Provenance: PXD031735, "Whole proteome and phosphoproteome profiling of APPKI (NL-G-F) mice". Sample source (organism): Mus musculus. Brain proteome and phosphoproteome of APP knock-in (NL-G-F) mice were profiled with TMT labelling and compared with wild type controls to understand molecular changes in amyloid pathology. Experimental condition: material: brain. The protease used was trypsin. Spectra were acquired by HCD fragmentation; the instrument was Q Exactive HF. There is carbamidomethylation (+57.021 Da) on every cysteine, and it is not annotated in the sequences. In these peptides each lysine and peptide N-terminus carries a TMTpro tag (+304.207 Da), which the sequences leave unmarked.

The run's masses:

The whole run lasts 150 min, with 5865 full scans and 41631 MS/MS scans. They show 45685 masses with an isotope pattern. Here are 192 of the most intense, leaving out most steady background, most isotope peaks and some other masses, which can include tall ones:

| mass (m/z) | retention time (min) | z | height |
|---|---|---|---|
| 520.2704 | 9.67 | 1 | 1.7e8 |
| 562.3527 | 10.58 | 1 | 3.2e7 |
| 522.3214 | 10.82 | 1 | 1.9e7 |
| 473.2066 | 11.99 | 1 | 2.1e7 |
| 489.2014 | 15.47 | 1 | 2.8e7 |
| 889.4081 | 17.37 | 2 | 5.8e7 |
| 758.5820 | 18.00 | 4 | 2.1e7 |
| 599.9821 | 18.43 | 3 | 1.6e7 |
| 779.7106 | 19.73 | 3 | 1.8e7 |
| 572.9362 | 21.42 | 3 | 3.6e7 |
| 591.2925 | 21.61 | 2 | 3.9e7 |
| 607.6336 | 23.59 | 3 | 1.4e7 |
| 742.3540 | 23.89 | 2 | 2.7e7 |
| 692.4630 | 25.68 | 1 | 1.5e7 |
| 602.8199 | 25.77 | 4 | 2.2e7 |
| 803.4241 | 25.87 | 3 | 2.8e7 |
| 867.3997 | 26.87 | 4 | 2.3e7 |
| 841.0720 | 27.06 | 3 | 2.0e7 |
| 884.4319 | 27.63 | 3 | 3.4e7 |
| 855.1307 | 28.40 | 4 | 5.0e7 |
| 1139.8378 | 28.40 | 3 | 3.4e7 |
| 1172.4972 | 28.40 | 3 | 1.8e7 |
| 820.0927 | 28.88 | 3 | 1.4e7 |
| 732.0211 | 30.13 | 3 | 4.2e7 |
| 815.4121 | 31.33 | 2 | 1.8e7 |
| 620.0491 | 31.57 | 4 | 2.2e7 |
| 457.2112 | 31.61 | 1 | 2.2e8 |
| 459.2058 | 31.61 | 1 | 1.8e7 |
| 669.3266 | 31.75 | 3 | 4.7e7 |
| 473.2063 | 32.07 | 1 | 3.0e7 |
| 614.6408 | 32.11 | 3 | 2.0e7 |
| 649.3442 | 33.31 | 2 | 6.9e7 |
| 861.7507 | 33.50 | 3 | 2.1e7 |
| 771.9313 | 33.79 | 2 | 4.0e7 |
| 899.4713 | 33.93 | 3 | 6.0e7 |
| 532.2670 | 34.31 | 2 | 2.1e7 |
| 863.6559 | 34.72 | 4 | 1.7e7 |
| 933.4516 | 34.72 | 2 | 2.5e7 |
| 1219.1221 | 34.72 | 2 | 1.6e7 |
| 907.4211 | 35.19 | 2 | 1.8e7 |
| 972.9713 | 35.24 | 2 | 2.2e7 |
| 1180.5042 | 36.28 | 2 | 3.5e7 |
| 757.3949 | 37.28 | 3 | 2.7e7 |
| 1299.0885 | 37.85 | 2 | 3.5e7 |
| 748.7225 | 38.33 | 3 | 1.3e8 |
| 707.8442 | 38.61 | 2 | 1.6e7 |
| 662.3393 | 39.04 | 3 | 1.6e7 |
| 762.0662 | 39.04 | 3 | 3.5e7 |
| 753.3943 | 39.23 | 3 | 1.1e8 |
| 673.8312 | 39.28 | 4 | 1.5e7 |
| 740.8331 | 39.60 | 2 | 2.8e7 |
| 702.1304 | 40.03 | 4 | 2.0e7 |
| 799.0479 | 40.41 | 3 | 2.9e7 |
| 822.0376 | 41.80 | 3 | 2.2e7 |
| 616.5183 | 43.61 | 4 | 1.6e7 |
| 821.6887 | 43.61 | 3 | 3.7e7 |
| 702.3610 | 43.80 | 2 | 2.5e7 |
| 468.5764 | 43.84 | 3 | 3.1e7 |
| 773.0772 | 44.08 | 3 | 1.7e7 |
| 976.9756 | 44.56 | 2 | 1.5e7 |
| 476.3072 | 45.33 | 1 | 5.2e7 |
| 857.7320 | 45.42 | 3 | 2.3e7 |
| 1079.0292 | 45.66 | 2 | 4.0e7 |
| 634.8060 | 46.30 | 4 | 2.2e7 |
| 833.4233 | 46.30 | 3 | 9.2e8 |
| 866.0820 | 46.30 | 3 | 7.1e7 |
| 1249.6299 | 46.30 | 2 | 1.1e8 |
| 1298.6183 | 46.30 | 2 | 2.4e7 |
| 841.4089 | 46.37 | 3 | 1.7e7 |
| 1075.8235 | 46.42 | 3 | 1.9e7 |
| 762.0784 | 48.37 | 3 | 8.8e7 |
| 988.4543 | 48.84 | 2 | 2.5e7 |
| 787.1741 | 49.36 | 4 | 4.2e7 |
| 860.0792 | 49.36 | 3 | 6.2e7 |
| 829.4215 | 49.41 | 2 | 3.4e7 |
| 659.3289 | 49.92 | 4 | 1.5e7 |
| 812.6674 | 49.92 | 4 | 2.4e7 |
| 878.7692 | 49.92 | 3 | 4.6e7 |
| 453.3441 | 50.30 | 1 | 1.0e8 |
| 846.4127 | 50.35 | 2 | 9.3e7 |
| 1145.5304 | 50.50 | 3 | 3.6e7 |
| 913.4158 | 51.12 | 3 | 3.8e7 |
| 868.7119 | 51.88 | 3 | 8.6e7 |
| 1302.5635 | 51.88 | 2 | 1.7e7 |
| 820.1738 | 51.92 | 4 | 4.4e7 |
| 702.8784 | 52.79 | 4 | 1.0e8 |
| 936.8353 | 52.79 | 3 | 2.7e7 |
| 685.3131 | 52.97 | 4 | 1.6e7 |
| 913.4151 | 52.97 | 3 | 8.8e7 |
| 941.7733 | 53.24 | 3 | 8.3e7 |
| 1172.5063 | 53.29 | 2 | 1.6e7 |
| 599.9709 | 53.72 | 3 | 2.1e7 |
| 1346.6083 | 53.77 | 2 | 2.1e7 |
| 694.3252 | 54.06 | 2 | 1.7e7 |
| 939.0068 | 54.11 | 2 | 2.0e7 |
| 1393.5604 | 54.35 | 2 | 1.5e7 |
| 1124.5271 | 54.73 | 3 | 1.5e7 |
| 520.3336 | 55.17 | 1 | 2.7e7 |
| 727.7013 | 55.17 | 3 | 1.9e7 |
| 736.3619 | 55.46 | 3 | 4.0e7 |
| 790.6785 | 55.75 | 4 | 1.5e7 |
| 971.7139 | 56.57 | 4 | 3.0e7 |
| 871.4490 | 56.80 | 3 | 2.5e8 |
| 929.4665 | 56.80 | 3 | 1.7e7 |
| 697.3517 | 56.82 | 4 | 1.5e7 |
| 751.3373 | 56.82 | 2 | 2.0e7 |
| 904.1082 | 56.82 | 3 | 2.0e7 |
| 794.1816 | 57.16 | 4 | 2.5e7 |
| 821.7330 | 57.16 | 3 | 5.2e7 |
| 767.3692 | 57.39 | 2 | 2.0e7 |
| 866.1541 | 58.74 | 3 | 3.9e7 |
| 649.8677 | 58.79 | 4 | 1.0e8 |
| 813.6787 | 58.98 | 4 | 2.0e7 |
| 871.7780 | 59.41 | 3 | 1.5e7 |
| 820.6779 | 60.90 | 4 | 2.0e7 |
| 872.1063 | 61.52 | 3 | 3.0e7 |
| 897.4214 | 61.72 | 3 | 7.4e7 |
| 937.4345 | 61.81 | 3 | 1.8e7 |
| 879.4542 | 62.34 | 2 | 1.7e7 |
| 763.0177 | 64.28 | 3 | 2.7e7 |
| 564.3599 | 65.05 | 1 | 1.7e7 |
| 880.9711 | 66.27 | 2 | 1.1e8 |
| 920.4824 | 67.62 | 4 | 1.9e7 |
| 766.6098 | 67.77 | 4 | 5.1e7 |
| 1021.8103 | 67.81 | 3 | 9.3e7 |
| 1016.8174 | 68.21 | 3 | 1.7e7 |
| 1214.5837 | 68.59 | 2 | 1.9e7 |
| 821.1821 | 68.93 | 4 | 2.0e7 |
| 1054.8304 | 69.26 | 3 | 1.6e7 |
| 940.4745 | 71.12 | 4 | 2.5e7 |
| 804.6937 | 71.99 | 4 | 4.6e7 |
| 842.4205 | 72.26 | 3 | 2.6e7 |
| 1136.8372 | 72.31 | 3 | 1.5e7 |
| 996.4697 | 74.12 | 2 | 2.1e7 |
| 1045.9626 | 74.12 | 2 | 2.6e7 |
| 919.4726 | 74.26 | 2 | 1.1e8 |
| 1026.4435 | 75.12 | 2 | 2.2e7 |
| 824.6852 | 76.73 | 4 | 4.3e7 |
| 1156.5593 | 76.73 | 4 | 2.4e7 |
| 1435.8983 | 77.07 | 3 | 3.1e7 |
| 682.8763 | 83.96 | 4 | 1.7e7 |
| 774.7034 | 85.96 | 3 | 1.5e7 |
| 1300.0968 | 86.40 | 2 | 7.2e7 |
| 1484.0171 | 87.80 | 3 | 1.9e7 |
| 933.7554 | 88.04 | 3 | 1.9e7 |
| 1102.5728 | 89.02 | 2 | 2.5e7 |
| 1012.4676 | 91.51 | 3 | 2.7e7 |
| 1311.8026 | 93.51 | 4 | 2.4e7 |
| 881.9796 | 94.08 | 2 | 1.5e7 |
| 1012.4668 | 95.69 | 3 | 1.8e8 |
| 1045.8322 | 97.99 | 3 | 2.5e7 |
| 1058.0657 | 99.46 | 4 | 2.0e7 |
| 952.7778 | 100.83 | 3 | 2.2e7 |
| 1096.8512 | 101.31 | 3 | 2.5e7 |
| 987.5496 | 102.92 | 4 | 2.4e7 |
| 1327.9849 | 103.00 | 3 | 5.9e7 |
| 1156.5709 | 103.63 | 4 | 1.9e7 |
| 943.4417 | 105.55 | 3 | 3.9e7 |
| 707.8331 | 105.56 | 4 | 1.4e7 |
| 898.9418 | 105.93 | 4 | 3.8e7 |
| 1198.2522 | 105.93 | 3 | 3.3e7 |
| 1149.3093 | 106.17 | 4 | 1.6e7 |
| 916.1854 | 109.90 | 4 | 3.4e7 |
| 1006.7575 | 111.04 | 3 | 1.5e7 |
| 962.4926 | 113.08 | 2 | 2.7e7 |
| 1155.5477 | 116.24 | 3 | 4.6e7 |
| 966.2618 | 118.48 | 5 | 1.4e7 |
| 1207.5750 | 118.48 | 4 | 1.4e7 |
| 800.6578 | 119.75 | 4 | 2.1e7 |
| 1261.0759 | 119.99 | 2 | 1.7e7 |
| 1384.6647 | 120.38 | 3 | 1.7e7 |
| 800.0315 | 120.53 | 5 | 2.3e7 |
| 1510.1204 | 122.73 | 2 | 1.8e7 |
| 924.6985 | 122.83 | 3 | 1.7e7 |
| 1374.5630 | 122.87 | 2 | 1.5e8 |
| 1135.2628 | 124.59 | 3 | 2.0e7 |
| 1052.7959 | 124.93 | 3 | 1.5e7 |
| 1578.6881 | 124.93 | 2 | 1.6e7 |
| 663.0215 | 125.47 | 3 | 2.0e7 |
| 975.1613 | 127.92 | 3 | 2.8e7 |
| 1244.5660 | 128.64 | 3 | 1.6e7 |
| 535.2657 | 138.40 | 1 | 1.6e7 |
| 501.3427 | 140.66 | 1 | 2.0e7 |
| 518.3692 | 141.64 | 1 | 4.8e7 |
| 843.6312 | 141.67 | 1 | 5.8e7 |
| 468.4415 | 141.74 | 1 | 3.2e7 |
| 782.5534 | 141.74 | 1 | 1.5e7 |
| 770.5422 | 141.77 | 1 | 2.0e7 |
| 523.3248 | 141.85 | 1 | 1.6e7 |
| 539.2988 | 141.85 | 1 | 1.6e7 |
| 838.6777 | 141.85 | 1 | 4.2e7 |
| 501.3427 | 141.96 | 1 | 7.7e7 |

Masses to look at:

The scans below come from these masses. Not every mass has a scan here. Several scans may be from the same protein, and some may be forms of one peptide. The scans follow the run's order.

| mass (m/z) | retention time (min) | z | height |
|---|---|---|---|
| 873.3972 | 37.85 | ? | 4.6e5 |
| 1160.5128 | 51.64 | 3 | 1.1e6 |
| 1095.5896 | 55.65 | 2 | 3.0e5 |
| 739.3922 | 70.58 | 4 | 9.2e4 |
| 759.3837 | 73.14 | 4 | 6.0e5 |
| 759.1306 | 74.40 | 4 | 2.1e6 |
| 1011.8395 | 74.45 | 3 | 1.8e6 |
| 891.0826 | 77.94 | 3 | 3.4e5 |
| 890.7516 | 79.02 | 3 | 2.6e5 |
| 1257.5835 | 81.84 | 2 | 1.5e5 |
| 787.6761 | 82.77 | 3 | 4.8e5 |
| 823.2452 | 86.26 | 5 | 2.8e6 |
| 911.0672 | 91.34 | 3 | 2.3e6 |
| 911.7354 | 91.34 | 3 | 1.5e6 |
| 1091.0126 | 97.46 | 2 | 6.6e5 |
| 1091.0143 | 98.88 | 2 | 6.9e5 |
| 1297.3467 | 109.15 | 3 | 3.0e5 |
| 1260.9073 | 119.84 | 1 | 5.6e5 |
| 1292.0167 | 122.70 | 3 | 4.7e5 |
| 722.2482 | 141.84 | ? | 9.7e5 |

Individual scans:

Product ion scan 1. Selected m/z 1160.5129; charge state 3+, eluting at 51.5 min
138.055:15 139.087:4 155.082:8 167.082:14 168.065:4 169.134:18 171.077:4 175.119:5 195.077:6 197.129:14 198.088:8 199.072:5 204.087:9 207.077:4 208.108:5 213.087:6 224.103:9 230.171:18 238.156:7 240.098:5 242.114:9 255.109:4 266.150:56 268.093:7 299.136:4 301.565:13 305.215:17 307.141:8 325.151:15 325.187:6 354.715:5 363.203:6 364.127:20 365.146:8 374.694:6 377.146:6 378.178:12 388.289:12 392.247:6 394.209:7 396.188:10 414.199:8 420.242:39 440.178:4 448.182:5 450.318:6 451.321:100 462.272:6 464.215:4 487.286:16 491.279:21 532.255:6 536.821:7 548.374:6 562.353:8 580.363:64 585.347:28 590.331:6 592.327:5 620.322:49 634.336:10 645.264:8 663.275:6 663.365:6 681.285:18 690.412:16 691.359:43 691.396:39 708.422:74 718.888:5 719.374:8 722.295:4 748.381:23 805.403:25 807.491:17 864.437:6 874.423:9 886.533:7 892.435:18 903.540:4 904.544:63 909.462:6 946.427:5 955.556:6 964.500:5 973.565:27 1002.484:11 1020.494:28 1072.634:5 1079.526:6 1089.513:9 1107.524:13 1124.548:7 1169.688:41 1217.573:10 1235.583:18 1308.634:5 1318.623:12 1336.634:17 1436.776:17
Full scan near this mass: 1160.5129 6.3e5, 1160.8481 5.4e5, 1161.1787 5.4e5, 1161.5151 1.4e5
Best hit: DAEAGGSQSQTPGSTAS[Phospho]S[Phospho]EPVS[Phospho]PVQEK
How sure: 20%
Lower-ranked matches: DAEAGGSQSQTPGS[Phospho]TAS[Phospho]SEPVS[Phospho]PVQEK, probability 15%; DAEAGGSQSQTPGST[Phospho]AS[Phospho]SEPVS[Phospho]PVQEK, probability 15%; DAEAGGSQSQTPGST[Phospho]ASS[Phospho]EPVS[Phospho]PVQEK, probability 15%
The fragments leave the site open.
From: Rho GTPase-activating protein 32 (Arhgap32, Q811P8), if the peptide is right
Ion assignments for the first candidate:
m/z 451.321: y1
m/z 580.363: y2
m/z 708.422: y3
m/z 354.715: y3++
m/z 807.491: y4
m/z 904.544: y5
m/z 634.336: y8++
m/z 420.242: b1
m/z 491.279: b2
m/z 620.322: b3
m/z 691.359: b4
m/z 748.381: b5
m/z 805.403: b6
m/z 892.435: b7
m/z 1020.494: b8
m/z 1107.524: b9
m/z 1235.583: b10
m/z 1336.634: b11
m/z 562.353: y2-H2O
m/z 690.412: y3-H2O
m/z 691.396: y3-NH3
m/z 886.533: y5-H2O
m/z 973.565: y6-H3PO4
m/z 487.286: y6-H3PO4++
m/z 1072.634: y7-H3PO4
m/z 536.821: y7-H3PO4++
m/z 1169.688: y8-H3PO4
m/z 585.347: y8-H3PO4++
m/z 946.427: y14-H3PO4++
m/z 874.423: b7-H2O
m/z 1002.484: b8-H2O
m/z 1089.513: b9-H2O
m/z 1217.573: b10-H2O
m/z 1318.623: b11-H2O
m/z 392.247: a1
m/z 592.327: a3
m/z 663.365: a4
m/z 864.437: a7
m/z 1079.526: a9
m/z 1308.634: a11
m/z 155.082: PG internal
m/z 169.134: PV-CO internal
m/z 197.129: PV internal
m/z 224.103: PGS-H2O internal
m/z 242.114: PGS internal
m/z 325.187: PVQ internal
m/z 364.127: PVS[Phospho] internal
m/z 414.199: SQTP internal
m/z 305.215: cleaved tag

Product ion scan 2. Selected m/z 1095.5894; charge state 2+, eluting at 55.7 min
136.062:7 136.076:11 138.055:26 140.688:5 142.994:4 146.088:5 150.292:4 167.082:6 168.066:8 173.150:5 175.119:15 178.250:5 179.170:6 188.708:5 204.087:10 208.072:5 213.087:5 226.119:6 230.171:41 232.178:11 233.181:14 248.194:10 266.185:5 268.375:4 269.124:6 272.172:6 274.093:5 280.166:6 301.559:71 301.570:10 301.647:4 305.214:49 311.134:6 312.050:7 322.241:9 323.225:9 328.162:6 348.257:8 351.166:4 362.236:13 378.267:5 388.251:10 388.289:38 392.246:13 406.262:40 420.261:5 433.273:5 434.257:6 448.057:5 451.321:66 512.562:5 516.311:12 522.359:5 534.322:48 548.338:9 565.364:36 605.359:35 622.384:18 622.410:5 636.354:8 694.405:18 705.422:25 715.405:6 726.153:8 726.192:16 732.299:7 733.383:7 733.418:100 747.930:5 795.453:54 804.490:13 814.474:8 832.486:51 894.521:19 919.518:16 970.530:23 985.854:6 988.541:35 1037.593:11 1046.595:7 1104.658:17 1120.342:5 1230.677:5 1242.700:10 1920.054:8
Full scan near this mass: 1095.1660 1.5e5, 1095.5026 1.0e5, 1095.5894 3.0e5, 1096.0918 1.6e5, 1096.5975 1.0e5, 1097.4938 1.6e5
Best hit: TQAQVSS[Phospho]PIVTENK
How sure: 99%
Lower-ranked matches: none
From: Rho GTPase-activating protein 32 (Arhgap32, Q811P8)
Ion assignments:
m/z 451.321: y1
m/z 565.364: y2
m/z 694.405: y3
m/z 795.453: y4
m/z 894.521: y5
m/z 1104.658: y7
m/z 406.262: b1
m/z 534.322: b2
m/z 605.359: b3
m/z 733.418: b4
m/z 832.486: b5
m/z 919.518: b6
m/z 548.338: y2-NH3
m/z 516.311: b2-H2O
m/z 715.405: b4-H2O
m/z 814.474: b5-H2O
m/z 988.541: b7-H3PO4
m/z 378.267: a1
m/z 705.422: a4
m/z 804.490: a5
m/z 1046.595: p-H3PO4++
m/z 328.162: QAQ internal
m/z 305.214: cleaved tag

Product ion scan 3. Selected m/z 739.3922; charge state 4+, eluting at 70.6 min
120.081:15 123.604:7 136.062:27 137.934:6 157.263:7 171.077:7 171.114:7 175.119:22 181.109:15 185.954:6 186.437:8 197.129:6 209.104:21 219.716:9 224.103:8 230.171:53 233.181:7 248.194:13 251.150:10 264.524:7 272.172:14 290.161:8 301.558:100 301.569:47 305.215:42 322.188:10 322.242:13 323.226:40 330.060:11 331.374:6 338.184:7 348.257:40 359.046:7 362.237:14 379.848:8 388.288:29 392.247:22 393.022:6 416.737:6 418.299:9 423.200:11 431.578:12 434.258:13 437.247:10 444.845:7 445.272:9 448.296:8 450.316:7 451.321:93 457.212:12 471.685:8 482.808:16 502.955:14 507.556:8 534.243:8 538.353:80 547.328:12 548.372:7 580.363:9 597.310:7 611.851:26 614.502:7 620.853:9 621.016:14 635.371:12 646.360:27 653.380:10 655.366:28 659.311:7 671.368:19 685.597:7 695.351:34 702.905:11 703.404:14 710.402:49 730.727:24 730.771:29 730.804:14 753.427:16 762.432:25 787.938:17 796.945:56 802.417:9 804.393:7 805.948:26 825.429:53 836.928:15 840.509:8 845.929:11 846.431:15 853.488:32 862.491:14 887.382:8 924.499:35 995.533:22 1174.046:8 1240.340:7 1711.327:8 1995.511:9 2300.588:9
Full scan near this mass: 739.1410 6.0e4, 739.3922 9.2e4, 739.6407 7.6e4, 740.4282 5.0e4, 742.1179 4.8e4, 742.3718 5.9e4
Best hit: SAKS[Phospho]EESLTSLHAVDGDSK as its M+1 isotope
How sure: 98%
Lower-ranked matches: none
From: Rho GTPase-activating protein 32 (Arhgap32, Q811P8)
Ion assignments:
m/z 451.321: y1
m/z 538.353: y2
m/z 653.380: y3
m/z 710.402: y4
m/z 825.429: y5
m/z 924.499: y6
m/z 995.533: y7
m/z 392.247: b1
m/z 448.296: b3++
m/z 635.371: y3-H2O
m/z 445.272: b2-H2O
m/z 482.808: b4-H3PO4++
m/z 547.328: b5-H3PO4++
m/z 611.851: b6-H3PO4++
m/z 655.366: b7-H3PO4++
m/z 695.351: b7-H2O++
m/z 762.432: b9-H3PO4++
m/z 802.417: b9-H2O++
m/z 805.948: b10-H3PO4++
m/z 845.929: b10-H2O++
m/z 846.431: b10-NH3++
m/z 862.491: b11-H3PO4++
m/z 322.188: LHA internal
m/z 338.184: SLH internal
m/z 423.200: HAVD internal
m/z 305.215: cleaved tag

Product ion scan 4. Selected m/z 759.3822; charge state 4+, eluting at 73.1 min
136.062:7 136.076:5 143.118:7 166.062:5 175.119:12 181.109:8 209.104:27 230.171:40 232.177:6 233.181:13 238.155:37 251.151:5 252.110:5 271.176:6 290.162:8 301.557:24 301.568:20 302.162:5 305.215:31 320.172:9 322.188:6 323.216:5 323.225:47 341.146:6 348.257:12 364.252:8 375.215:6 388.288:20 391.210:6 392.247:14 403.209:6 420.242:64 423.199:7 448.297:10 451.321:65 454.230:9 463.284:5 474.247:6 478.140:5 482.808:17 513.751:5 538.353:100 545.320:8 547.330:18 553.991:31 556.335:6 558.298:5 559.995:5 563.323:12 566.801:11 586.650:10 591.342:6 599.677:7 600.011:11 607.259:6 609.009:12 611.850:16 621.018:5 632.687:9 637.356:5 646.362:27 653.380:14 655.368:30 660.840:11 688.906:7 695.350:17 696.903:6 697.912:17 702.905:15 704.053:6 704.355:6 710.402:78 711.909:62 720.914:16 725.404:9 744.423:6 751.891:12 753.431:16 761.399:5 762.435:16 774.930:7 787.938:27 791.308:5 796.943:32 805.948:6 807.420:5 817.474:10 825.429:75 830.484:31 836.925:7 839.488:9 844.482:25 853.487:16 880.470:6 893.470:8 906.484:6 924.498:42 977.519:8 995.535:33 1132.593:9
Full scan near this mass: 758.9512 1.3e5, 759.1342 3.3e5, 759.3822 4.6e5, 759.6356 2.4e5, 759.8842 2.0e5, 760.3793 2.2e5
Best hit: SAKS[Phospho]EESLTS[Phospho]LHAVDGDSK as its M+1 isotope
How sure: 80%
Lower-ranked matches: SAKS[Phospho]EESLT[Phospho]SLHAVDGDSK as its M+1 isotope, probability 10%; SAKS[Phospho]EES[Phospho]LTSLHAVDGDSK as its M+1 isotope, probability 10%
The fragments leave the site open.
From: Rho GTPase-activating protein 32 (Arhgap32, Q811P8)
Ion assignments for the first candidate:
m/z 451.321: y1
m/z 538.353: y2
m/z 653.380: y3
m/z 710.402: y4
m/z 825.429: y5
m/z 924.498: y6
m/z 995.535: y7
m/z 1132.593: y8
m/z 566.801: y8++
m/z 392.247: b1
m/z 463.284: b2
m/z 448.297: b3++
m/z 660.840: b6++
m/z 704.355: b7++
m/z 807.420: y5-H2O
m/z 906.484: y6-H2O
m/z 977.519: y7-H2O
m/z 482.808: b4-H3PO4++
m/z 547.330: b5-H3PO4++
m/z 611.850: b6-H3PO4++
m/z 655.368: b7-H3PO4++
m/z 695.350: b7-H2O++
m/z 711.909: b8-H3PO4++
m/z 751.891: b8-H2O++
m/z 762.435: b9-H3PO4++
m/z 364.252: a1
m/z 181.109: HA-CO internal
m/z 209.104: HA internal
m/z 251.151: LH internal
m/z 322.188: LHA internal
m/z 423.199: HAVD internal
m/z 305.215: cleaved tag

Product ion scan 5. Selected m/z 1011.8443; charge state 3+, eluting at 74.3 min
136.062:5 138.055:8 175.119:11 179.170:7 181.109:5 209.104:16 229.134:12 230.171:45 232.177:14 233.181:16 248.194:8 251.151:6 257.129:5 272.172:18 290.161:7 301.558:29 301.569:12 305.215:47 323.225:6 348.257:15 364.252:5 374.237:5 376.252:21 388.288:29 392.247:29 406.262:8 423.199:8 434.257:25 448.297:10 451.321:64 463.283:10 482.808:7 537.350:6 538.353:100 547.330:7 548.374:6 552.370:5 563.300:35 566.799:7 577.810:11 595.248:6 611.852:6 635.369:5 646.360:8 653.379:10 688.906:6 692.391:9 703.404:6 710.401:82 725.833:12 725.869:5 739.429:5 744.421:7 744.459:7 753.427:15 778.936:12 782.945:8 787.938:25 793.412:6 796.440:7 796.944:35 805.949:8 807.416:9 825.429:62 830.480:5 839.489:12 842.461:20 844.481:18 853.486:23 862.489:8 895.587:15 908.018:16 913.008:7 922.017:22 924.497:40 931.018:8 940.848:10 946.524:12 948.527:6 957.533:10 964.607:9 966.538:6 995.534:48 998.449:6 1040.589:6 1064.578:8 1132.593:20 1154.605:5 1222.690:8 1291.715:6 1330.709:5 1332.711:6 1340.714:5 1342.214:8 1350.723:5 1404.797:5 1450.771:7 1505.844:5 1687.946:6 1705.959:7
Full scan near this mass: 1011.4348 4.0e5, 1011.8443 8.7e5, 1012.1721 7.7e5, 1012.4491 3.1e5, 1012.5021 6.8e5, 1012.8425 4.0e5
Best hit: SAKS[Phospho]EES[Phospho]LTSLHAVDGDSK
How sure: 65%
Lower-ranked matches: SAKS[Phospho]EESLT[Phospho]SLHAVDGDSK, probability 30%
The fragments leave the site open.
From: Rho GTPase-activating protein 32 (Arhgap32, Q811P8)
Ion assignments for the first candidate:
m/z 451.321: y1
m/z 538.353: y2
m/z 653.379: y3
m/z 710.401: y4
m/z 825.429: y5
m/z 924.497: y6
m/z 995.534: y7
m/z 1132.593: y8
m/z 566.799: y8++
m/z 1332.711: y10
m/z 392.247: b1
m/z 463.283: b2
m/z 895.587: b3
m/z 448.297: b3++
m/z 635.369: y3-H2O
m/z 692.391: y4-H2O
m/z 807.416: y5-H2O
m/z 964.607: b4-H3PO4
m/z 482.808: b4-H3PO4++
m/z 547.330: b5-H3PO4++
m/z 1222.690: b6-H3PO4
m/z 611.852: b6-H3PO4++
m/z 364.252: a1
m/z 423.199: HAVD internal
m/z 305.215: cleaved tag

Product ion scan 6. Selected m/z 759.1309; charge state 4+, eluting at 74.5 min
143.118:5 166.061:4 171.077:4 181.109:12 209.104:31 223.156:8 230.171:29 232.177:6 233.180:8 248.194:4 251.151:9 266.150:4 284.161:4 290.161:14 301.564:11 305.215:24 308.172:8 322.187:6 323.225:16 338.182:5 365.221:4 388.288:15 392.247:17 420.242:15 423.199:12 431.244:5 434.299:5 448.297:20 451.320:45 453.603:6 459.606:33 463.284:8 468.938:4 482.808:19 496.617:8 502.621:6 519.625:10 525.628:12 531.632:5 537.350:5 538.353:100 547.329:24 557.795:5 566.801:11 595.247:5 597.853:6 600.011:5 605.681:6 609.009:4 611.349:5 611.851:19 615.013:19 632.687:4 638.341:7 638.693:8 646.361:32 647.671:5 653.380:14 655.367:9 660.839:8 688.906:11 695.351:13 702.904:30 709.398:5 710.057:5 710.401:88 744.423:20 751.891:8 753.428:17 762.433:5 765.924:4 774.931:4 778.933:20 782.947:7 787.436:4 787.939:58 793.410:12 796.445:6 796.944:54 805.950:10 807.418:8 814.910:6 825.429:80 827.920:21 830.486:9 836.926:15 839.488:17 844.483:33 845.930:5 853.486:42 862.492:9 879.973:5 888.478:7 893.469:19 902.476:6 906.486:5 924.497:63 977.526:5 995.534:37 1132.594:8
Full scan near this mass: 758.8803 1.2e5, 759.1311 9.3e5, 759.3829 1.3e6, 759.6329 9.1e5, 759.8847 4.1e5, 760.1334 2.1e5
Best hit: SAKS[Phospho]EES[Phospho]LTSLHAVDGDSK
How sure: 70%
Lower-ranked matches: SAKS[Phospho]EESLTS[Phospho]LHAVDGDSK, probability 20%; SAKS[Phospho]EESLT[Phospho]SLHAVDGDSK, probability 5%
The fragments leave the site open.
From: Rho GTPase-activating protein 32 (Arhgap32, Q811P8)
Ion assignments for the first candidate:
m/z 451.320: y1
m/z 538.353: y2
m/z 653.380: y3
m/z 710.401: y4
m/z 825.429: y5
m/z 924.497: y6
m/z 995.534: y7
m/z 1132.594: y8
m/z 566.801: y8++
m/z 392.247: b1
m/z 463.284: b2
m/z 448.297: b3++
m/z 660.839: b6++
m/z 434.299: y1-NH3
m/z 807.418: y5-H2O
m/z 906.486: y6-H2O
m/z 977.526: y7-H2O
m/z 557.795: y8-H2O++
m/z 482.808: b4-H3PO4++
m/z 547.329: b5-H3PO4++
m/z 611.851: b6-H3PO4++
m/z 695.351: b7-H3PO4++
m/z 751.891: b8-H3PO4++
m/z 845.930: b10-H3PO4++
m/z 902.476: b11-H3PO4++
m/z 181.109: HA-CO internal
m/z 209.104: HA internal
m/z 223.156: LH-CO internal
m/z 251.151: LH internal
m/z 308.172: HAV internal
m/z 322.187: LHA internal
m/z 338.182: SLH internal
m/z 423.199: HAVD internal
m/z 305.215: cleaved tag

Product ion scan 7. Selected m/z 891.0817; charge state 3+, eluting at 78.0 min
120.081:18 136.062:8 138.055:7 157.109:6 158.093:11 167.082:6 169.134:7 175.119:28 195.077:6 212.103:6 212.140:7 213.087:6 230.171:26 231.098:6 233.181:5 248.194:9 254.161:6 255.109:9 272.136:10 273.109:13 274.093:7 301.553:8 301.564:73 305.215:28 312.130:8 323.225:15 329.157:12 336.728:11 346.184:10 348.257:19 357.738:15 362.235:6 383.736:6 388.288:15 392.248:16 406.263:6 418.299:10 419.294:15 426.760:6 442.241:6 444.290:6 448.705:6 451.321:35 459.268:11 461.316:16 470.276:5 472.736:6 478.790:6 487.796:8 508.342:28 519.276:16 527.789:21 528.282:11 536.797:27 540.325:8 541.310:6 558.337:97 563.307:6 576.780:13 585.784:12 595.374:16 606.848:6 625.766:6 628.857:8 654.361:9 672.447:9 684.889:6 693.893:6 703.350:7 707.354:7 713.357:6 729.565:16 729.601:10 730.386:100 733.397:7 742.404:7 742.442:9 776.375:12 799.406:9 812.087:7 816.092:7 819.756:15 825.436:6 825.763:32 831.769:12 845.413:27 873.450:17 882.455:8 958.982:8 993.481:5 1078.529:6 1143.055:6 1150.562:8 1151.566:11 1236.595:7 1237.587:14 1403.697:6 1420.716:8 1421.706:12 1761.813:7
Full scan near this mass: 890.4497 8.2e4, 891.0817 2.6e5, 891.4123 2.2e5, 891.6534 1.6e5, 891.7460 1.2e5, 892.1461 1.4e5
Best hit: RPRS[Phospho]S[Phospho]SDALSASFN[Deamidated]GDVLGNR
How sure: 90%
Lower-ranked matches: none
From: Rho GTPase-activating protein 32 (Arhgap32, Q811P8)
Ion assignments:
m/z 175.119: y1
m/z 346.184: y3
m/z 459.268: y4
m/z 558.337: y5
m/z 730.386: y7
m/z 845.413: y8
m/z 1237.587: y12
m/z 1421.706: y14
m/z 461.316: b1
m/z 357.738: b3++
m/z 625.766: b7++
m/z 157.109: y1-H2O
m/z 158.093: y1-NH3
m/z 272.136: y2-NH3
m/z 329.157: y3-NH3
m/z 442.241: y4-NH3
m/z 541.310: y5-NH3
m/z 713.357: y7-NH3
m/z 1403.697: y14-H2O
m/z 392.248: b4-H3PO4++
m/z 576.780: b7-H3PO4++
m/z 1143.055: b19-H3PO4++
m/z 120.081: immonium F
m/z 305.215: cleaved tag

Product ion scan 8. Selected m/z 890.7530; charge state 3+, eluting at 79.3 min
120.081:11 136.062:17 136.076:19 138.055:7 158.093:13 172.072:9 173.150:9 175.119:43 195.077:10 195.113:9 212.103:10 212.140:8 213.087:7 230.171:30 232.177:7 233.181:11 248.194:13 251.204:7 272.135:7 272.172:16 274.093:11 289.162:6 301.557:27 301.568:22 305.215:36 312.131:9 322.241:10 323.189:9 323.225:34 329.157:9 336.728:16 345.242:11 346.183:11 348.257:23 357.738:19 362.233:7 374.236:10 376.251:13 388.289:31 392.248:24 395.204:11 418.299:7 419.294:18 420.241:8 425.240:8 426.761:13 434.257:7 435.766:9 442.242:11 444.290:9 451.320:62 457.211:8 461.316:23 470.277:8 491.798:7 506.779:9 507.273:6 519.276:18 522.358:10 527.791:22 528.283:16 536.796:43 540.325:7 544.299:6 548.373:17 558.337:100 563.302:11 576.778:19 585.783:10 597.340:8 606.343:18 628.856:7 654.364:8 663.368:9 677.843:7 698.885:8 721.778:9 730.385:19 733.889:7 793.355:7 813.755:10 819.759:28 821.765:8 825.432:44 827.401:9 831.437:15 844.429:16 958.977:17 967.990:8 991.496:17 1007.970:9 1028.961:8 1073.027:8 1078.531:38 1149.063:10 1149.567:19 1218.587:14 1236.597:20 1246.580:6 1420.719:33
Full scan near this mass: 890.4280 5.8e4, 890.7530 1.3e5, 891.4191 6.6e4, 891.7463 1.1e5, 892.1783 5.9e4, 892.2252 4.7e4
Relative to scan 7, this peptide measures about 0.99 Da lighter. Recurring here: scan 7's b1, b3++, y1, y3, y5 and y7. Shifted by that mass: that scan's y8 to 844.429.
Best hit: RPRS[Phospho]SSDALS[Phospho]ASFNGDVLGNR
How sure: 85%
Lower-ranked matches: RPRSS[Phospho]SDALS[Phospho]ASFNGDVLGNR, probability 10%
The fragments leave the site open.
From: Rho GTPase-activating protein 32 (Arhgap32, Q811P8)
Ion assignments for the first candidate:
m/z 175.119: y1
m/z 289.162: y2
m/z 346.183: y3
m/z 558.337: y5
m/z 730.385: y7
m/z 844.429: y8
m/z 991.496: y9
m/z 1078.531: y10
m/z 1149.567: y11
m/z 461.316: b1
m/z 357.738: b3++
m/z 585.783: b7++
m/z 677.843: b9++
m/z 158.093: y1-NH3
m/z 272.135: y2-NH3
m/z 329.157: y3-NH3
m/z 442.242: y4-NH3
m/z 827.401: y8-NH3
m/z 1218.587: y12-H3PO4
m/z 392.248: b4-H3PO4++
m/z 435.766: b5-H3PO4++
m/z 536.796: b7-H3PO4++
m/z 576.778: b7-H2O++
m/z 628.856: b9-H3PO4++
m/z 1007.970: b16-H3PO4++
m/z 120.081: immonium F
m/z 305.215: cleaved tag

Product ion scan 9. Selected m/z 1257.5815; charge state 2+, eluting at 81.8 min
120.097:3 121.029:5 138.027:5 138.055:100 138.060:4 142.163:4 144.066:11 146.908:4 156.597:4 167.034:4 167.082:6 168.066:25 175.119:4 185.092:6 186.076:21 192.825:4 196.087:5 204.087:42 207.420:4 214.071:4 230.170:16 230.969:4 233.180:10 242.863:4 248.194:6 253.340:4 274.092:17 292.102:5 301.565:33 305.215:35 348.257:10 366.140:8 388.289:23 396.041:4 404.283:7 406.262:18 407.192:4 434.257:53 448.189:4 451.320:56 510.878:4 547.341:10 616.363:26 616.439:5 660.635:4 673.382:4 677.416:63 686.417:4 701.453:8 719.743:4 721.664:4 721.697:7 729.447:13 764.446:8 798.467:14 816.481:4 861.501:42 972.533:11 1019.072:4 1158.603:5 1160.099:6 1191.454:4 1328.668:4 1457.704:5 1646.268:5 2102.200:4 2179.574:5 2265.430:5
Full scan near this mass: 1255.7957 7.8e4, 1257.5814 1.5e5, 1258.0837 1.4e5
Best hit: ELS[Phospho]LST[Phospho]EEGNEPSPEK
How sure: 70%
Lower-ranked matches: ELSLS[Phospho]T[Phospho]EEGNEPSPEK, probability 20%
The fragments leave the site open.
From: Transcription factor HIVEP2 (Hivep2, Q3UHF7)
Ion assignments for the first candidate:
m/z 451.320: y1
m/z 677.416: y3
m/z 764.446: y4
m/z 861.501: y5
m/z 434.257: b1
m/z 547.341: b2
m/z 972.533: y6-H2O
m/z 616.363: b3-H3PO4
m/z 729.447: b4-H3PO4
m/z 816.481: b5-H3PO4
m/z 406.262: a1
m/z 305.215: cleaved tag

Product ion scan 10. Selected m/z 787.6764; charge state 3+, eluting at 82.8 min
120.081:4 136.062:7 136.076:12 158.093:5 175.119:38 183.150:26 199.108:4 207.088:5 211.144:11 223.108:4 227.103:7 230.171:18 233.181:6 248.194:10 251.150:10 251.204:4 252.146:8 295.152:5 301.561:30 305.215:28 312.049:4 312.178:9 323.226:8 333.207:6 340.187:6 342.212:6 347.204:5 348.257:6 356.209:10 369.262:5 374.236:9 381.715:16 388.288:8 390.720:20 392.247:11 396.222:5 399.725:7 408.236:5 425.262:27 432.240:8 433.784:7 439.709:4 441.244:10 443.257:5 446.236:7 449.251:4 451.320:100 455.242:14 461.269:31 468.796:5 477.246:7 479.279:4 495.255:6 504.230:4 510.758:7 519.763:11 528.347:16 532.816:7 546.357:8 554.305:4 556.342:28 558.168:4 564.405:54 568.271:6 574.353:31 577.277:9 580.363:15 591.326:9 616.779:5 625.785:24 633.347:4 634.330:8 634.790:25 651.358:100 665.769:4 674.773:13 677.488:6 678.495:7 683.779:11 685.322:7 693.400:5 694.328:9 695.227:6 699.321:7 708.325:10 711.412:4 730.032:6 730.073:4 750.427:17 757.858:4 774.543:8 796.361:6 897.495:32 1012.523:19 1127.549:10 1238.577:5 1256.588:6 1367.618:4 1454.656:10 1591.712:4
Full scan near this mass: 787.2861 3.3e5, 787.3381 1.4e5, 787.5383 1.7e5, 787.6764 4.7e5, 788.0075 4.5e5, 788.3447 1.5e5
Best hit: SS[Phospho]IHS[Phospho]EEDDFVPELHR
How sure: 90%
Lower-ranked matches: S[Phospho]SIHS[Phospho]EEDDFVPELHR, probability 10%
The fragments leave the site open.
From: Rho GTPase-activating protein 32 (Arhgap32, Q811P8)
Ion assignments for the first candidate:
m/z 175.119: y1
m/z 312.178: y2
m/z 425.262: y3
m/z 554.305: y4
m/z 651.358: y5
m/z 750.427: y6
m/z 897.495: y7
m/z 449.251: y7++
m/z 1012.523: y8
m/z 1127.549: y9
m/z 1256.588: y10
m/z 392.247: b1
m/z 158.093: y1-NH3
m/z 295.152: y2-NH3
m/z 408.236: y3-NH3
m/z 633.347: y5-H2O
m/z 634.330: y5-NH3
m/z 1238.577: y10-H2O
m/z 1367.618: y11-H2O
m/z 1454.656: y12-H3PO4
m/z 1591.712: y13-H3PO4
m/z 796.361: y13-H3PO4++
m/z 461.269: b2-H3PO4
m/z 574.353: b3-H3PO4
m/z 711.412: b4-H3PO4
m/z 356.209: b4-H3PO4++
m/z 439.709: b5-H3PO4++
m/z 504.230: b6-H3PO4++
m/z 683.779: b9-H3PO4++
m/z 340.187: PEL internal
m/z 477.246: PELH internal
m/z 120.081: immonium F
m/z 305.215: cleaved tag

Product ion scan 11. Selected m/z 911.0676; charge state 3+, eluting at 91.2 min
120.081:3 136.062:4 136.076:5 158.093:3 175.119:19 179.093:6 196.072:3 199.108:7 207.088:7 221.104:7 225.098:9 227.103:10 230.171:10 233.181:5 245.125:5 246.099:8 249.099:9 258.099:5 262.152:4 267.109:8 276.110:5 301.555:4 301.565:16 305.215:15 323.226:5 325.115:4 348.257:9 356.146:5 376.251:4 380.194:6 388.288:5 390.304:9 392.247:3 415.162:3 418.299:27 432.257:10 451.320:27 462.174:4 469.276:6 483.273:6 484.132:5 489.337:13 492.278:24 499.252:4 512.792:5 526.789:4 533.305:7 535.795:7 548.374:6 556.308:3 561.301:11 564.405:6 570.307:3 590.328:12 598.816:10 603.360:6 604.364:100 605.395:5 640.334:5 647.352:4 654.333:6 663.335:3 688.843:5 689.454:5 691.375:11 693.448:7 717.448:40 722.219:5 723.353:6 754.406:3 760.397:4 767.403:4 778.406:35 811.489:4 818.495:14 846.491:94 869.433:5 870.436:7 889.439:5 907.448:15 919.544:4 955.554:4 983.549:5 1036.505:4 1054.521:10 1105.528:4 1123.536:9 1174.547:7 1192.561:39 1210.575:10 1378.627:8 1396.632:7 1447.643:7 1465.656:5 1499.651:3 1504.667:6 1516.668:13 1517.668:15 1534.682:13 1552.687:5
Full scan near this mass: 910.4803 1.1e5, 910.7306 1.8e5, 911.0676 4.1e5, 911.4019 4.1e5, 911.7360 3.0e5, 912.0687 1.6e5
Best hit: LADLEHSS[Phospho]GESS[Phospho]FESTGTGLSR
How sure: 50%
Lower-ranked matches: LADLEHS[Phospho]SGESS[Phospho]FESTGTGLSR, probability 35%; LADLEHSS[Phospho]GES[Phospho]SFESTGTGLSR, probability 10%; LADLEHS[Phospho]SGES[Phospho]SFESTGTGLSR, probability 5%
The fragments leave the site open.
From: Transcription factor HIVEP2 (Hivep2, Q3UHF7)
Ion assignments for the first candidate:
m/z 175.119: y1
m/z 262.152: y2
m/z 432.257: y4
m/z 533.305: y5
m/z 590.328: y6
m/z 691.375: y7
m/z 778.406: y8
m/z 907.448: y9
m/z 1054.521: y10
m/z 418.299: b1
m/z 489.337: b2
m/z 604.364: b3
m/z 717.448: b4
m/z 846.491: b5
m/z 983.549: b6
m/z 492.278: b6++
m/z 535.795: b7++
m/z 158.093: y1-NH3
m/z 245.125: y2-NH3
m/z 760.397: y8-H2O
m/z 889.439: y9-H2O
m/z 1036.505: y10-H2O
m/z 1123.536: y11-H3PO4
m/z 1210.575: y12-H3PO4
m/z 1396.632: y14-H3PO4
m/z 483.273: b6-H2O++
m/z 526.789: b7-H2O++
m/z 570.307: b8-H3PO4++
m/z 598.816: b9-H3PO4++
m/z 663.335: b10-H3PO4++
m/z 390.304: a1
m/z 689.454: a4
m/z 818.495: a5
m/z 955.554: a6
m/z 207.088: HS-H2O internal
m/z 225.098: HS internal
m/z 249.099: EH-H2O internal
m/z 267.109: EH internal
m/z 380.194: LEH internal
m/z 120.081: immonium F
m/z 305.215: cleaved tag

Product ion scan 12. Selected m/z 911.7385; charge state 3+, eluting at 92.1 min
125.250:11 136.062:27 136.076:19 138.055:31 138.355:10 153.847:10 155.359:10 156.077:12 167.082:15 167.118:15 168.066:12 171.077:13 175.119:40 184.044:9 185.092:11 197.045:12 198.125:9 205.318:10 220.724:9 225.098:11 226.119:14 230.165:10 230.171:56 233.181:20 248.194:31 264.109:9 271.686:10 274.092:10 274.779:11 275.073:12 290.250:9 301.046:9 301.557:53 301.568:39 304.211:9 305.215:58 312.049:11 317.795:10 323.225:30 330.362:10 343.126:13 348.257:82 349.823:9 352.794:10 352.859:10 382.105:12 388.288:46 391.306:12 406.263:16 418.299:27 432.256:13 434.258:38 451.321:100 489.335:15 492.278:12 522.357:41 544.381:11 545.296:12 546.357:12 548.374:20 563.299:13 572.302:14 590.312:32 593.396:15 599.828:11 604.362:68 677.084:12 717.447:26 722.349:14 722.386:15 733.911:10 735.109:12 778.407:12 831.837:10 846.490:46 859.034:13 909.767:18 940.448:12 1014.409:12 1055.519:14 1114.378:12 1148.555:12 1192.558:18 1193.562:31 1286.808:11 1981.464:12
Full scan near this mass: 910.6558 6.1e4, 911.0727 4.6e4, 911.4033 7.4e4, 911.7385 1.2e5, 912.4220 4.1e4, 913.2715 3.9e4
Best hit: LADLEHS[Phospho]SGESS[Phospho]FESTGTGLSR as its M+2 isotope
How sure: 20%
Lower-ranked matches: LADLEHS[Phospho]SGES[Phospho]SFESTGTGLSR as its M+2 isotope, probability 15%; LADLEHSSGES[Phospho]S[Phospho]FESTGTGLSR as its M+2 isotope, probability 10%; LADLEHSS[Phospho]GESS[Phospho]FESTGTGLSR as its M+2 isotope, probability 10%
The fragments leave the site open.
From: Transcription factor HIVEP2 (Hivep2, Q3UHF7), if the peptide is right
Ion assignments for the first candidate:
m/z 175.119: y1
m/z 432.256: y4
m/z 778.407: y8
m/z 418.299: b1
m/z 489.335: b2
m/z 604.362: b3
m/z 717.447: b4
m/z 846.490: b5
m/z 492.278: b6++
m/z 305.215: cleaved tag

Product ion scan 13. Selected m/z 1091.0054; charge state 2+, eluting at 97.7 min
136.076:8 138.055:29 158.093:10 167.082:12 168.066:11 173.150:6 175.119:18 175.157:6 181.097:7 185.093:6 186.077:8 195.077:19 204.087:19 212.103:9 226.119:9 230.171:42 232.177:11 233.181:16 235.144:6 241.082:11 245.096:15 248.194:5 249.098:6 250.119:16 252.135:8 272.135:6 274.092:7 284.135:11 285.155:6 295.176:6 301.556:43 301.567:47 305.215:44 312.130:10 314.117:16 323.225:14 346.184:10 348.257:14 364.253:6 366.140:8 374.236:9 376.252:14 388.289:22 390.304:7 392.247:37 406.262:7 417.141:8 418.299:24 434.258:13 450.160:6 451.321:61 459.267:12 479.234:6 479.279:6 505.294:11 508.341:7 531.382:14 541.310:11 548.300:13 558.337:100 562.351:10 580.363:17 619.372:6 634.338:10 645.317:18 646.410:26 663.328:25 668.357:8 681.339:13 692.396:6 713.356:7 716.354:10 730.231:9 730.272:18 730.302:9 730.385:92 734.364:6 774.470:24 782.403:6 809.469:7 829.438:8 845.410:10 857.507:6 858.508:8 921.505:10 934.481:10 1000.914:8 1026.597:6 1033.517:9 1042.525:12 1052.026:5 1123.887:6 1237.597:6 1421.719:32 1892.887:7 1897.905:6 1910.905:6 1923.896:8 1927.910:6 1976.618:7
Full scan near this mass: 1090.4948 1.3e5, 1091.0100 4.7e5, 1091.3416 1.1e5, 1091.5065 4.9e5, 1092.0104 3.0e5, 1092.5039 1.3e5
Against scan 8, the neutral mass is about 489.24 Da lighter. Shared peaks include scan 8's y1, y3, y5 and y7.
Best hit: SSSDALS[Phospho]ASFNGDVLGNR
How sure: 60%
Lower-ranked matches: SSS[Phospho]DALSASFNGDVLGNR, probability 20%; SSSDALSAS[Phospho]FNGDVLGNR, probability 10%
The fragments leave the site open.
From: Rho GTPase-activating protein 32 (Arhgap32, Q811P8)
Ion assignments for the first candidate:
m/z 175.119: y1
m/z 346.184: y3
m/z 459.267: y4
m/z 558.337: y5
m/z 730.385: y7
m/z 392.247: b1
m/z 479.279: b2
m/z 681.339: b4
m/z 158.093: y1-NH3
m/z 272.135: y2-NH3
m/z 541.310: y5-NH3
m/z 713.356: y7-NH3
m/z 548.300: b3-H2O
m/z 663.328: b4-H2O
m/z 734.364: b5-H2O
m/z 934.481: b7-H3PO4
m/z 364.253: a1
m/z 285.155: LGN internal
m/z 305.215: cleaved tag

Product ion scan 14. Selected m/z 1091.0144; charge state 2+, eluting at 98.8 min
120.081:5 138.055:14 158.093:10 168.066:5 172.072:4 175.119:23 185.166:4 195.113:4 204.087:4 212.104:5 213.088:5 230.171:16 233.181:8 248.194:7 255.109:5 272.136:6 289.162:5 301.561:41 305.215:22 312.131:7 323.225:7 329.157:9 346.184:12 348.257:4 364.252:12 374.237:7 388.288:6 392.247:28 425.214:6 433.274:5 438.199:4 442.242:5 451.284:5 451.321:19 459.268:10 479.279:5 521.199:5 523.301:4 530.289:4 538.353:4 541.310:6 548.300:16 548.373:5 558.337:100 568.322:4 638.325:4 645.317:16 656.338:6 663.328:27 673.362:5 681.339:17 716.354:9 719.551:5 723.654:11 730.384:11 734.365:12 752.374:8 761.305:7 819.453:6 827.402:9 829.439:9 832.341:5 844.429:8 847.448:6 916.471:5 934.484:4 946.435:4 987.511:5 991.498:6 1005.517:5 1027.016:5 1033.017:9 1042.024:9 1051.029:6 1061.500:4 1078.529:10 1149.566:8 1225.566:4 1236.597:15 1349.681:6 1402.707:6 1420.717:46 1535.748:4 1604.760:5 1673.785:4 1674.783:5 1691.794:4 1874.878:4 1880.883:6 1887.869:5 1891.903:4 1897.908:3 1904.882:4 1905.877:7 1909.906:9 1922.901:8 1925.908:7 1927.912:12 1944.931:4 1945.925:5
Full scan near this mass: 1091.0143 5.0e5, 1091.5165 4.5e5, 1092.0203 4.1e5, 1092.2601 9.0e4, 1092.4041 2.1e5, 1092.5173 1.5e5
Compared with scan 8, this peptide measures about 489.22 Da lighter. The peaks in common include that scan's y2, y3, y5, y7, y8, y9, y10 and y11.
Best hit: SSS[Phospho]DALSASFNGDVLGNR
How sure: 98%
Lower-ranked matches: none
From: Rho GTPase-activating protein 32 (Arhgap32, Q811P8)
Ion assignments:
m/z 175.119: y1
m/z 289.162: y2
m/z 346.184: y3
m/z 459.268: y4
m/z 558.337: y5
m/z 673.362: y6
m/z 730.384: y7
m/z 844.429: y8
m/z 991.498: y9
m/z 1078.529: y10
m/z 1149.566: y11
m/z 1236.597: y12
m/z 1349.681: y13
m/z 1420.717: y14
m/z 1535.748: y15
m/z 392.247: b1
m/z 479.279: b2
m/z 761.305: b4
m/z 832.341: b5
m/z 158.093: y1-NH3
m/z 272.136: y2-NH3
m/z 329.157: y3-NH3
m/z 442.242: y4-NH3
m/z 541.310: y5-NH3
m/z 656.338: y6-NH3
m/z 827.402: y8-NH3
m/z 1061.500: y10-NH3
m/z 1402.707: y14-H2O
m/z 1604.760: y16-H3PO4
m/z 1691.794: y17-H3PO4
m/z 548.300: b3-H3PO4
m/z 663.328: b4-H3PO4
m/z 734.365: b5-H3PO4
m/z 847.448: b6-H3PO4
m/z 934.484: b7-H3PO4
m/z 1005.517: b8-H3PO4
m/z 364.252: a1
m/z 451.284: a2
m/z 1042.024: p-H3PO4++
m/z 172.072: NG internal
m/z 120.081: immonium F
m/z 305.215: cleaved tag

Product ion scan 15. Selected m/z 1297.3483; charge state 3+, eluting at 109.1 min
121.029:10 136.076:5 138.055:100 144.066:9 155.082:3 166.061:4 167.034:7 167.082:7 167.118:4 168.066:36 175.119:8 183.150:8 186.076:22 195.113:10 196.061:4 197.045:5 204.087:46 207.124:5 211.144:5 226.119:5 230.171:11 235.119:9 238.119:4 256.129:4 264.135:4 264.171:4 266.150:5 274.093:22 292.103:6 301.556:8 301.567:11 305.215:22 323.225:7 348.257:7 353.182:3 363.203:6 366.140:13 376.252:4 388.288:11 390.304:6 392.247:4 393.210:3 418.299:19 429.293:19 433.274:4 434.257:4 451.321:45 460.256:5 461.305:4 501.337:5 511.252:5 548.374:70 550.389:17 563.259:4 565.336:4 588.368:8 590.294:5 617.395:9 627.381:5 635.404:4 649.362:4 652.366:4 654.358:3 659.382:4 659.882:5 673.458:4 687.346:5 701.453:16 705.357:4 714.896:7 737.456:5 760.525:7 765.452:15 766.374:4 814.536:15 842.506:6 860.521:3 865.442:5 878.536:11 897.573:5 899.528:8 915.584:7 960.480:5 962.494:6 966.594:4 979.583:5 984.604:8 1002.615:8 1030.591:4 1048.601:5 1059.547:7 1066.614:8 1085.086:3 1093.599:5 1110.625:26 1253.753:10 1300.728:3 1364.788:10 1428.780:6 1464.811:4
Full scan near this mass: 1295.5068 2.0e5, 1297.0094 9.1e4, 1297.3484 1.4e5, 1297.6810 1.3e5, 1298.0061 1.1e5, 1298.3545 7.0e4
Best hit: LM[Oxidation]SLLTSPHQPPPPPPASASPSAVPNGPQS[Phospho]PK as its M+1 isotope
How sure: 95%
Lower-ranked matches: none
From: Formin-binding protein 1 (Fnbp1, Q80TY0)
Ion assignments:
m/z 451.321: y1
m/z 548.374: y2
m/z 418.299: b1
m/z 565.336: b2
m/z 652.366: b3
m/z 765.452: b4
m/z 878.536: b5
m/z 979.583: b6
m/z 1066.614: b7
m/z 1300.728: b9
m/z 1428.780: b10
m/z 714.896: b10++
m/z 1085.086: b18++
m/z 617.395: y3-H3PO4
m/z 842.506: y5-H3PO4
m/z 899.528: y6-H3PO4
m/z 1110.625: y8-H3PO4
m/z 1464.811: y12-H3PO4
m/z 501.337: b2-CH4SO
m/z 588.368: b3-CH4SO
m/z 701.453: b4-CH4SO
m/z 814.536: b5-CH4SO
m/z 860.521: b5-H2O
m/z 915.584: b6-CH4SO
m/z 1002.615: b7-CH4SO
m/z 1048.601: b7-H2O
m/z 1364.788: b10-CH4SO
m/z 390.304: a1
m/z 737.456: a4
m/z 238.119: PAS-H2O internal
m/z 256.129: PAS internal
m/z 266.150: PPA internal
m/z 353.182: PPAS internal
m/z 363.203: PPPA internal
m/z 460.256: PPPPA internal
m/z 511.252: PPASAS internal
m/z 305.215: cleaved tag

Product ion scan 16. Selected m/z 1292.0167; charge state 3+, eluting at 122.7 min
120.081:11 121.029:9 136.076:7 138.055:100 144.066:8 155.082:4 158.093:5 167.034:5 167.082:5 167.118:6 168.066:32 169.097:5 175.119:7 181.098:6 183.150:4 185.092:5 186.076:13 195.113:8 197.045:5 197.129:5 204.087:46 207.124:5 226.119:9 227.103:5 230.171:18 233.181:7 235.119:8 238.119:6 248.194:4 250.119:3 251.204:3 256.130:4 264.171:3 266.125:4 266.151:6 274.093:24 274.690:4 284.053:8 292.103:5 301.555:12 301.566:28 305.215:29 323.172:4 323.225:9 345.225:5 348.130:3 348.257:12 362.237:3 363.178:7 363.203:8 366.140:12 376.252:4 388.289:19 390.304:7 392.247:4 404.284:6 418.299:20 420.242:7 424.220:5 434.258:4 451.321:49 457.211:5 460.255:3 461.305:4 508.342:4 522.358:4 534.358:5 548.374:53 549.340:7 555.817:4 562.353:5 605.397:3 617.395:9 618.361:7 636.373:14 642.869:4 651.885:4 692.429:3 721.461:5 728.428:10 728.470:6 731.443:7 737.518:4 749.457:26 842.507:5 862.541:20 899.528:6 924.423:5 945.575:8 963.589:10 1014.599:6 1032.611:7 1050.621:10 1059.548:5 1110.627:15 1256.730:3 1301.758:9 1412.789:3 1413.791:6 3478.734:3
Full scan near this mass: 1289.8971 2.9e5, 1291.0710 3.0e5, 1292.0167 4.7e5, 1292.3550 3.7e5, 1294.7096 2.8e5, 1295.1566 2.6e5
Best hit: LMSLLTSPHQPPPPPPASASPSAVPNGPQS[Phospho]PK as its M+1 isotope
How sure: 90%
Lower-ranked matches: none
From: Formin-binding protein 1 (Fnbp1, Q80TY0)
Ion assignments:
m/z 451.321: y1
m/z 548.374: y2
m/z 274.690: y2++
m/z 418.299: b1
m/z 549.340: b2
m/z 636.373: b3
m/z 749.457: b4
m/z 862.541: b5
m/z 963.589: b6
m/z 1050.621: b7
m/z 642.869: b9++
m/z 1412.789: b10
m/z 617.395: y3-H3PO4
m/z 842.507: y5-H3PO4
m/z 899.528: y6-H3PO4
m/z 1110.627: y8-H3PO4
m/z 555.817: y8-H3PO4++
m/z 618.361: b3-H2O
m/z 731.443: b4-H2O
m/z 945.575: b6-H2O
m/z 1032.611: b7-H2O
m/z 390.304: a1
m/z 721.461: a4
m/z 238.119: PAS-H2O internal
m/z 256.130: PAS internal
m/z 266.151: PPA internal
m/z 323.172: QPP internal
m/z 363.178: PHQ internal
m/z 363.203: PPPA internal
m/z 424.220: PPASA internal
m/z 460.255: PPPPA internal
m/z 305.215: cleaved tag
m/z 1413.791: b10 M+1

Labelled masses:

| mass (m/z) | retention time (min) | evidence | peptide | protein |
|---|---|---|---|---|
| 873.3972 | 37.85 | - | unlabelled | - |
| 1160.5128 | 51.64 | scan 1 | DAEAGGSQSQTPGSTAS[Phospho]S[Phospho]EPVS[Phospho]PVQEK (only a guess) | Arhgap32, if the peptide is right |
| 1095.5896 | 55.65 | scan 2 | TQAQVSS[Phospho]PIVTENK | Arhgap32 |
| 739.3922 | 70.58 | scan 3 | SAKS[Phospho]EESLTSLHAVDGDSK as its M+1 isotope | Arhgap32 |
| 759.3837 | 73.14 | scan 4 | SAKS[Phospho]EESLTS[Phospho]LHAVDGDSK as its M+1 isotope (site uncertain) | Arhgap32 |
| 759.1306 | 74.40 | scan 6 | SAKS[Phospho]EES[Phospho]LTSLHAVDGDSK (site uncertain) | Arhgap32 |
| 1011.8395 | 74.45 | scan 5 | SAKS[Phospho]EES[Phospho]LTSLHAVDGDSK (site uncertain) | Arhgap32 |
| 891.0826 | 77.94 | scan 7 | RPRS[Phospho]S[Phospho]SDALSASFN[Deamidated]GDVLGNR | Arhgap32 |
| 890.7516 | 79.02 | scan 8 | RPRS[Phospho]SSDALS[Phospho]ASFNGDVLGNR (site uncertain) | Arhgap32 |
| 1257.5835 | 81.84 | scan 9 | ELS[Phospho]LST[Phospho]EEGNEPSPEK (site uncertain) | Hivep2 |
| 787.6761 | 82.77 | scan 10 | SS[Phospho]IHS[Phospho]EEDDFVPELHR (site uncertain) | Arhgap32 |
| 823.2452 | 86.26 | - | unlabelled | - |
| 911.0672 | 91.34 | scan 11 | LADLEHSS[Phospho]GESS[Phospho]FESTGTGLSR (site uncertain) | Hivep2 |
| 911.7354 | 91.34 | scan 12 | LADLEHS[Phospho]SGESS[Phospho]FESTGTGLSR as its M+2 isotope (only a guess) | Hivep2, if the peptide is right |
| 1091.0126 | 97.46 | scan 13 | SSSDALS[Phospho]ASFNGDVLGNR (site uncertain) | Arhgap32 |
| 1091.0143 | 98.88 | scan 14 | SSS[Phospho]DALSASFNGDVLGNR | Arhgap32 |
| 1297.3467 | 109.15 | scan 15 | LM[Oxidation]SLLTSPHQPPPPPPASASPSAVPNGPQS[Phospho]PK as its M+1 isotope | Fnbp1 |
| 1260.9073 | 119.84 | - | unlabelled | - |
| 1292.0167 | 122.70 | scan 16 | LMSLLTSPHQPPPPPPASASPSAVPNGPQS[Phospho]PK as its M+1 isotope | Fnbp1 |
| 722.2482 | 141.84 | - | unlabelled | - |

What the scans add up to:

- Scans 2, 3, 4, 5, 6, 7, 8, 10, 13 and 14: 5 peptides of Rho GTPase-activating protein 32 (Arhgap32, Q811P8). These scans cover residues 43-58, 607-620, 703-721 and 727-747 of its 2089 residues. Scan 1 may belong here too.
- Scans 9 and 11: 2 peptides of Transcription factor HIVEP2 (Hivep2, Q3UHF7). These scans cover residues 936-957 and 2411-2426 of its 2430 residues. Scan 12 may belong here too.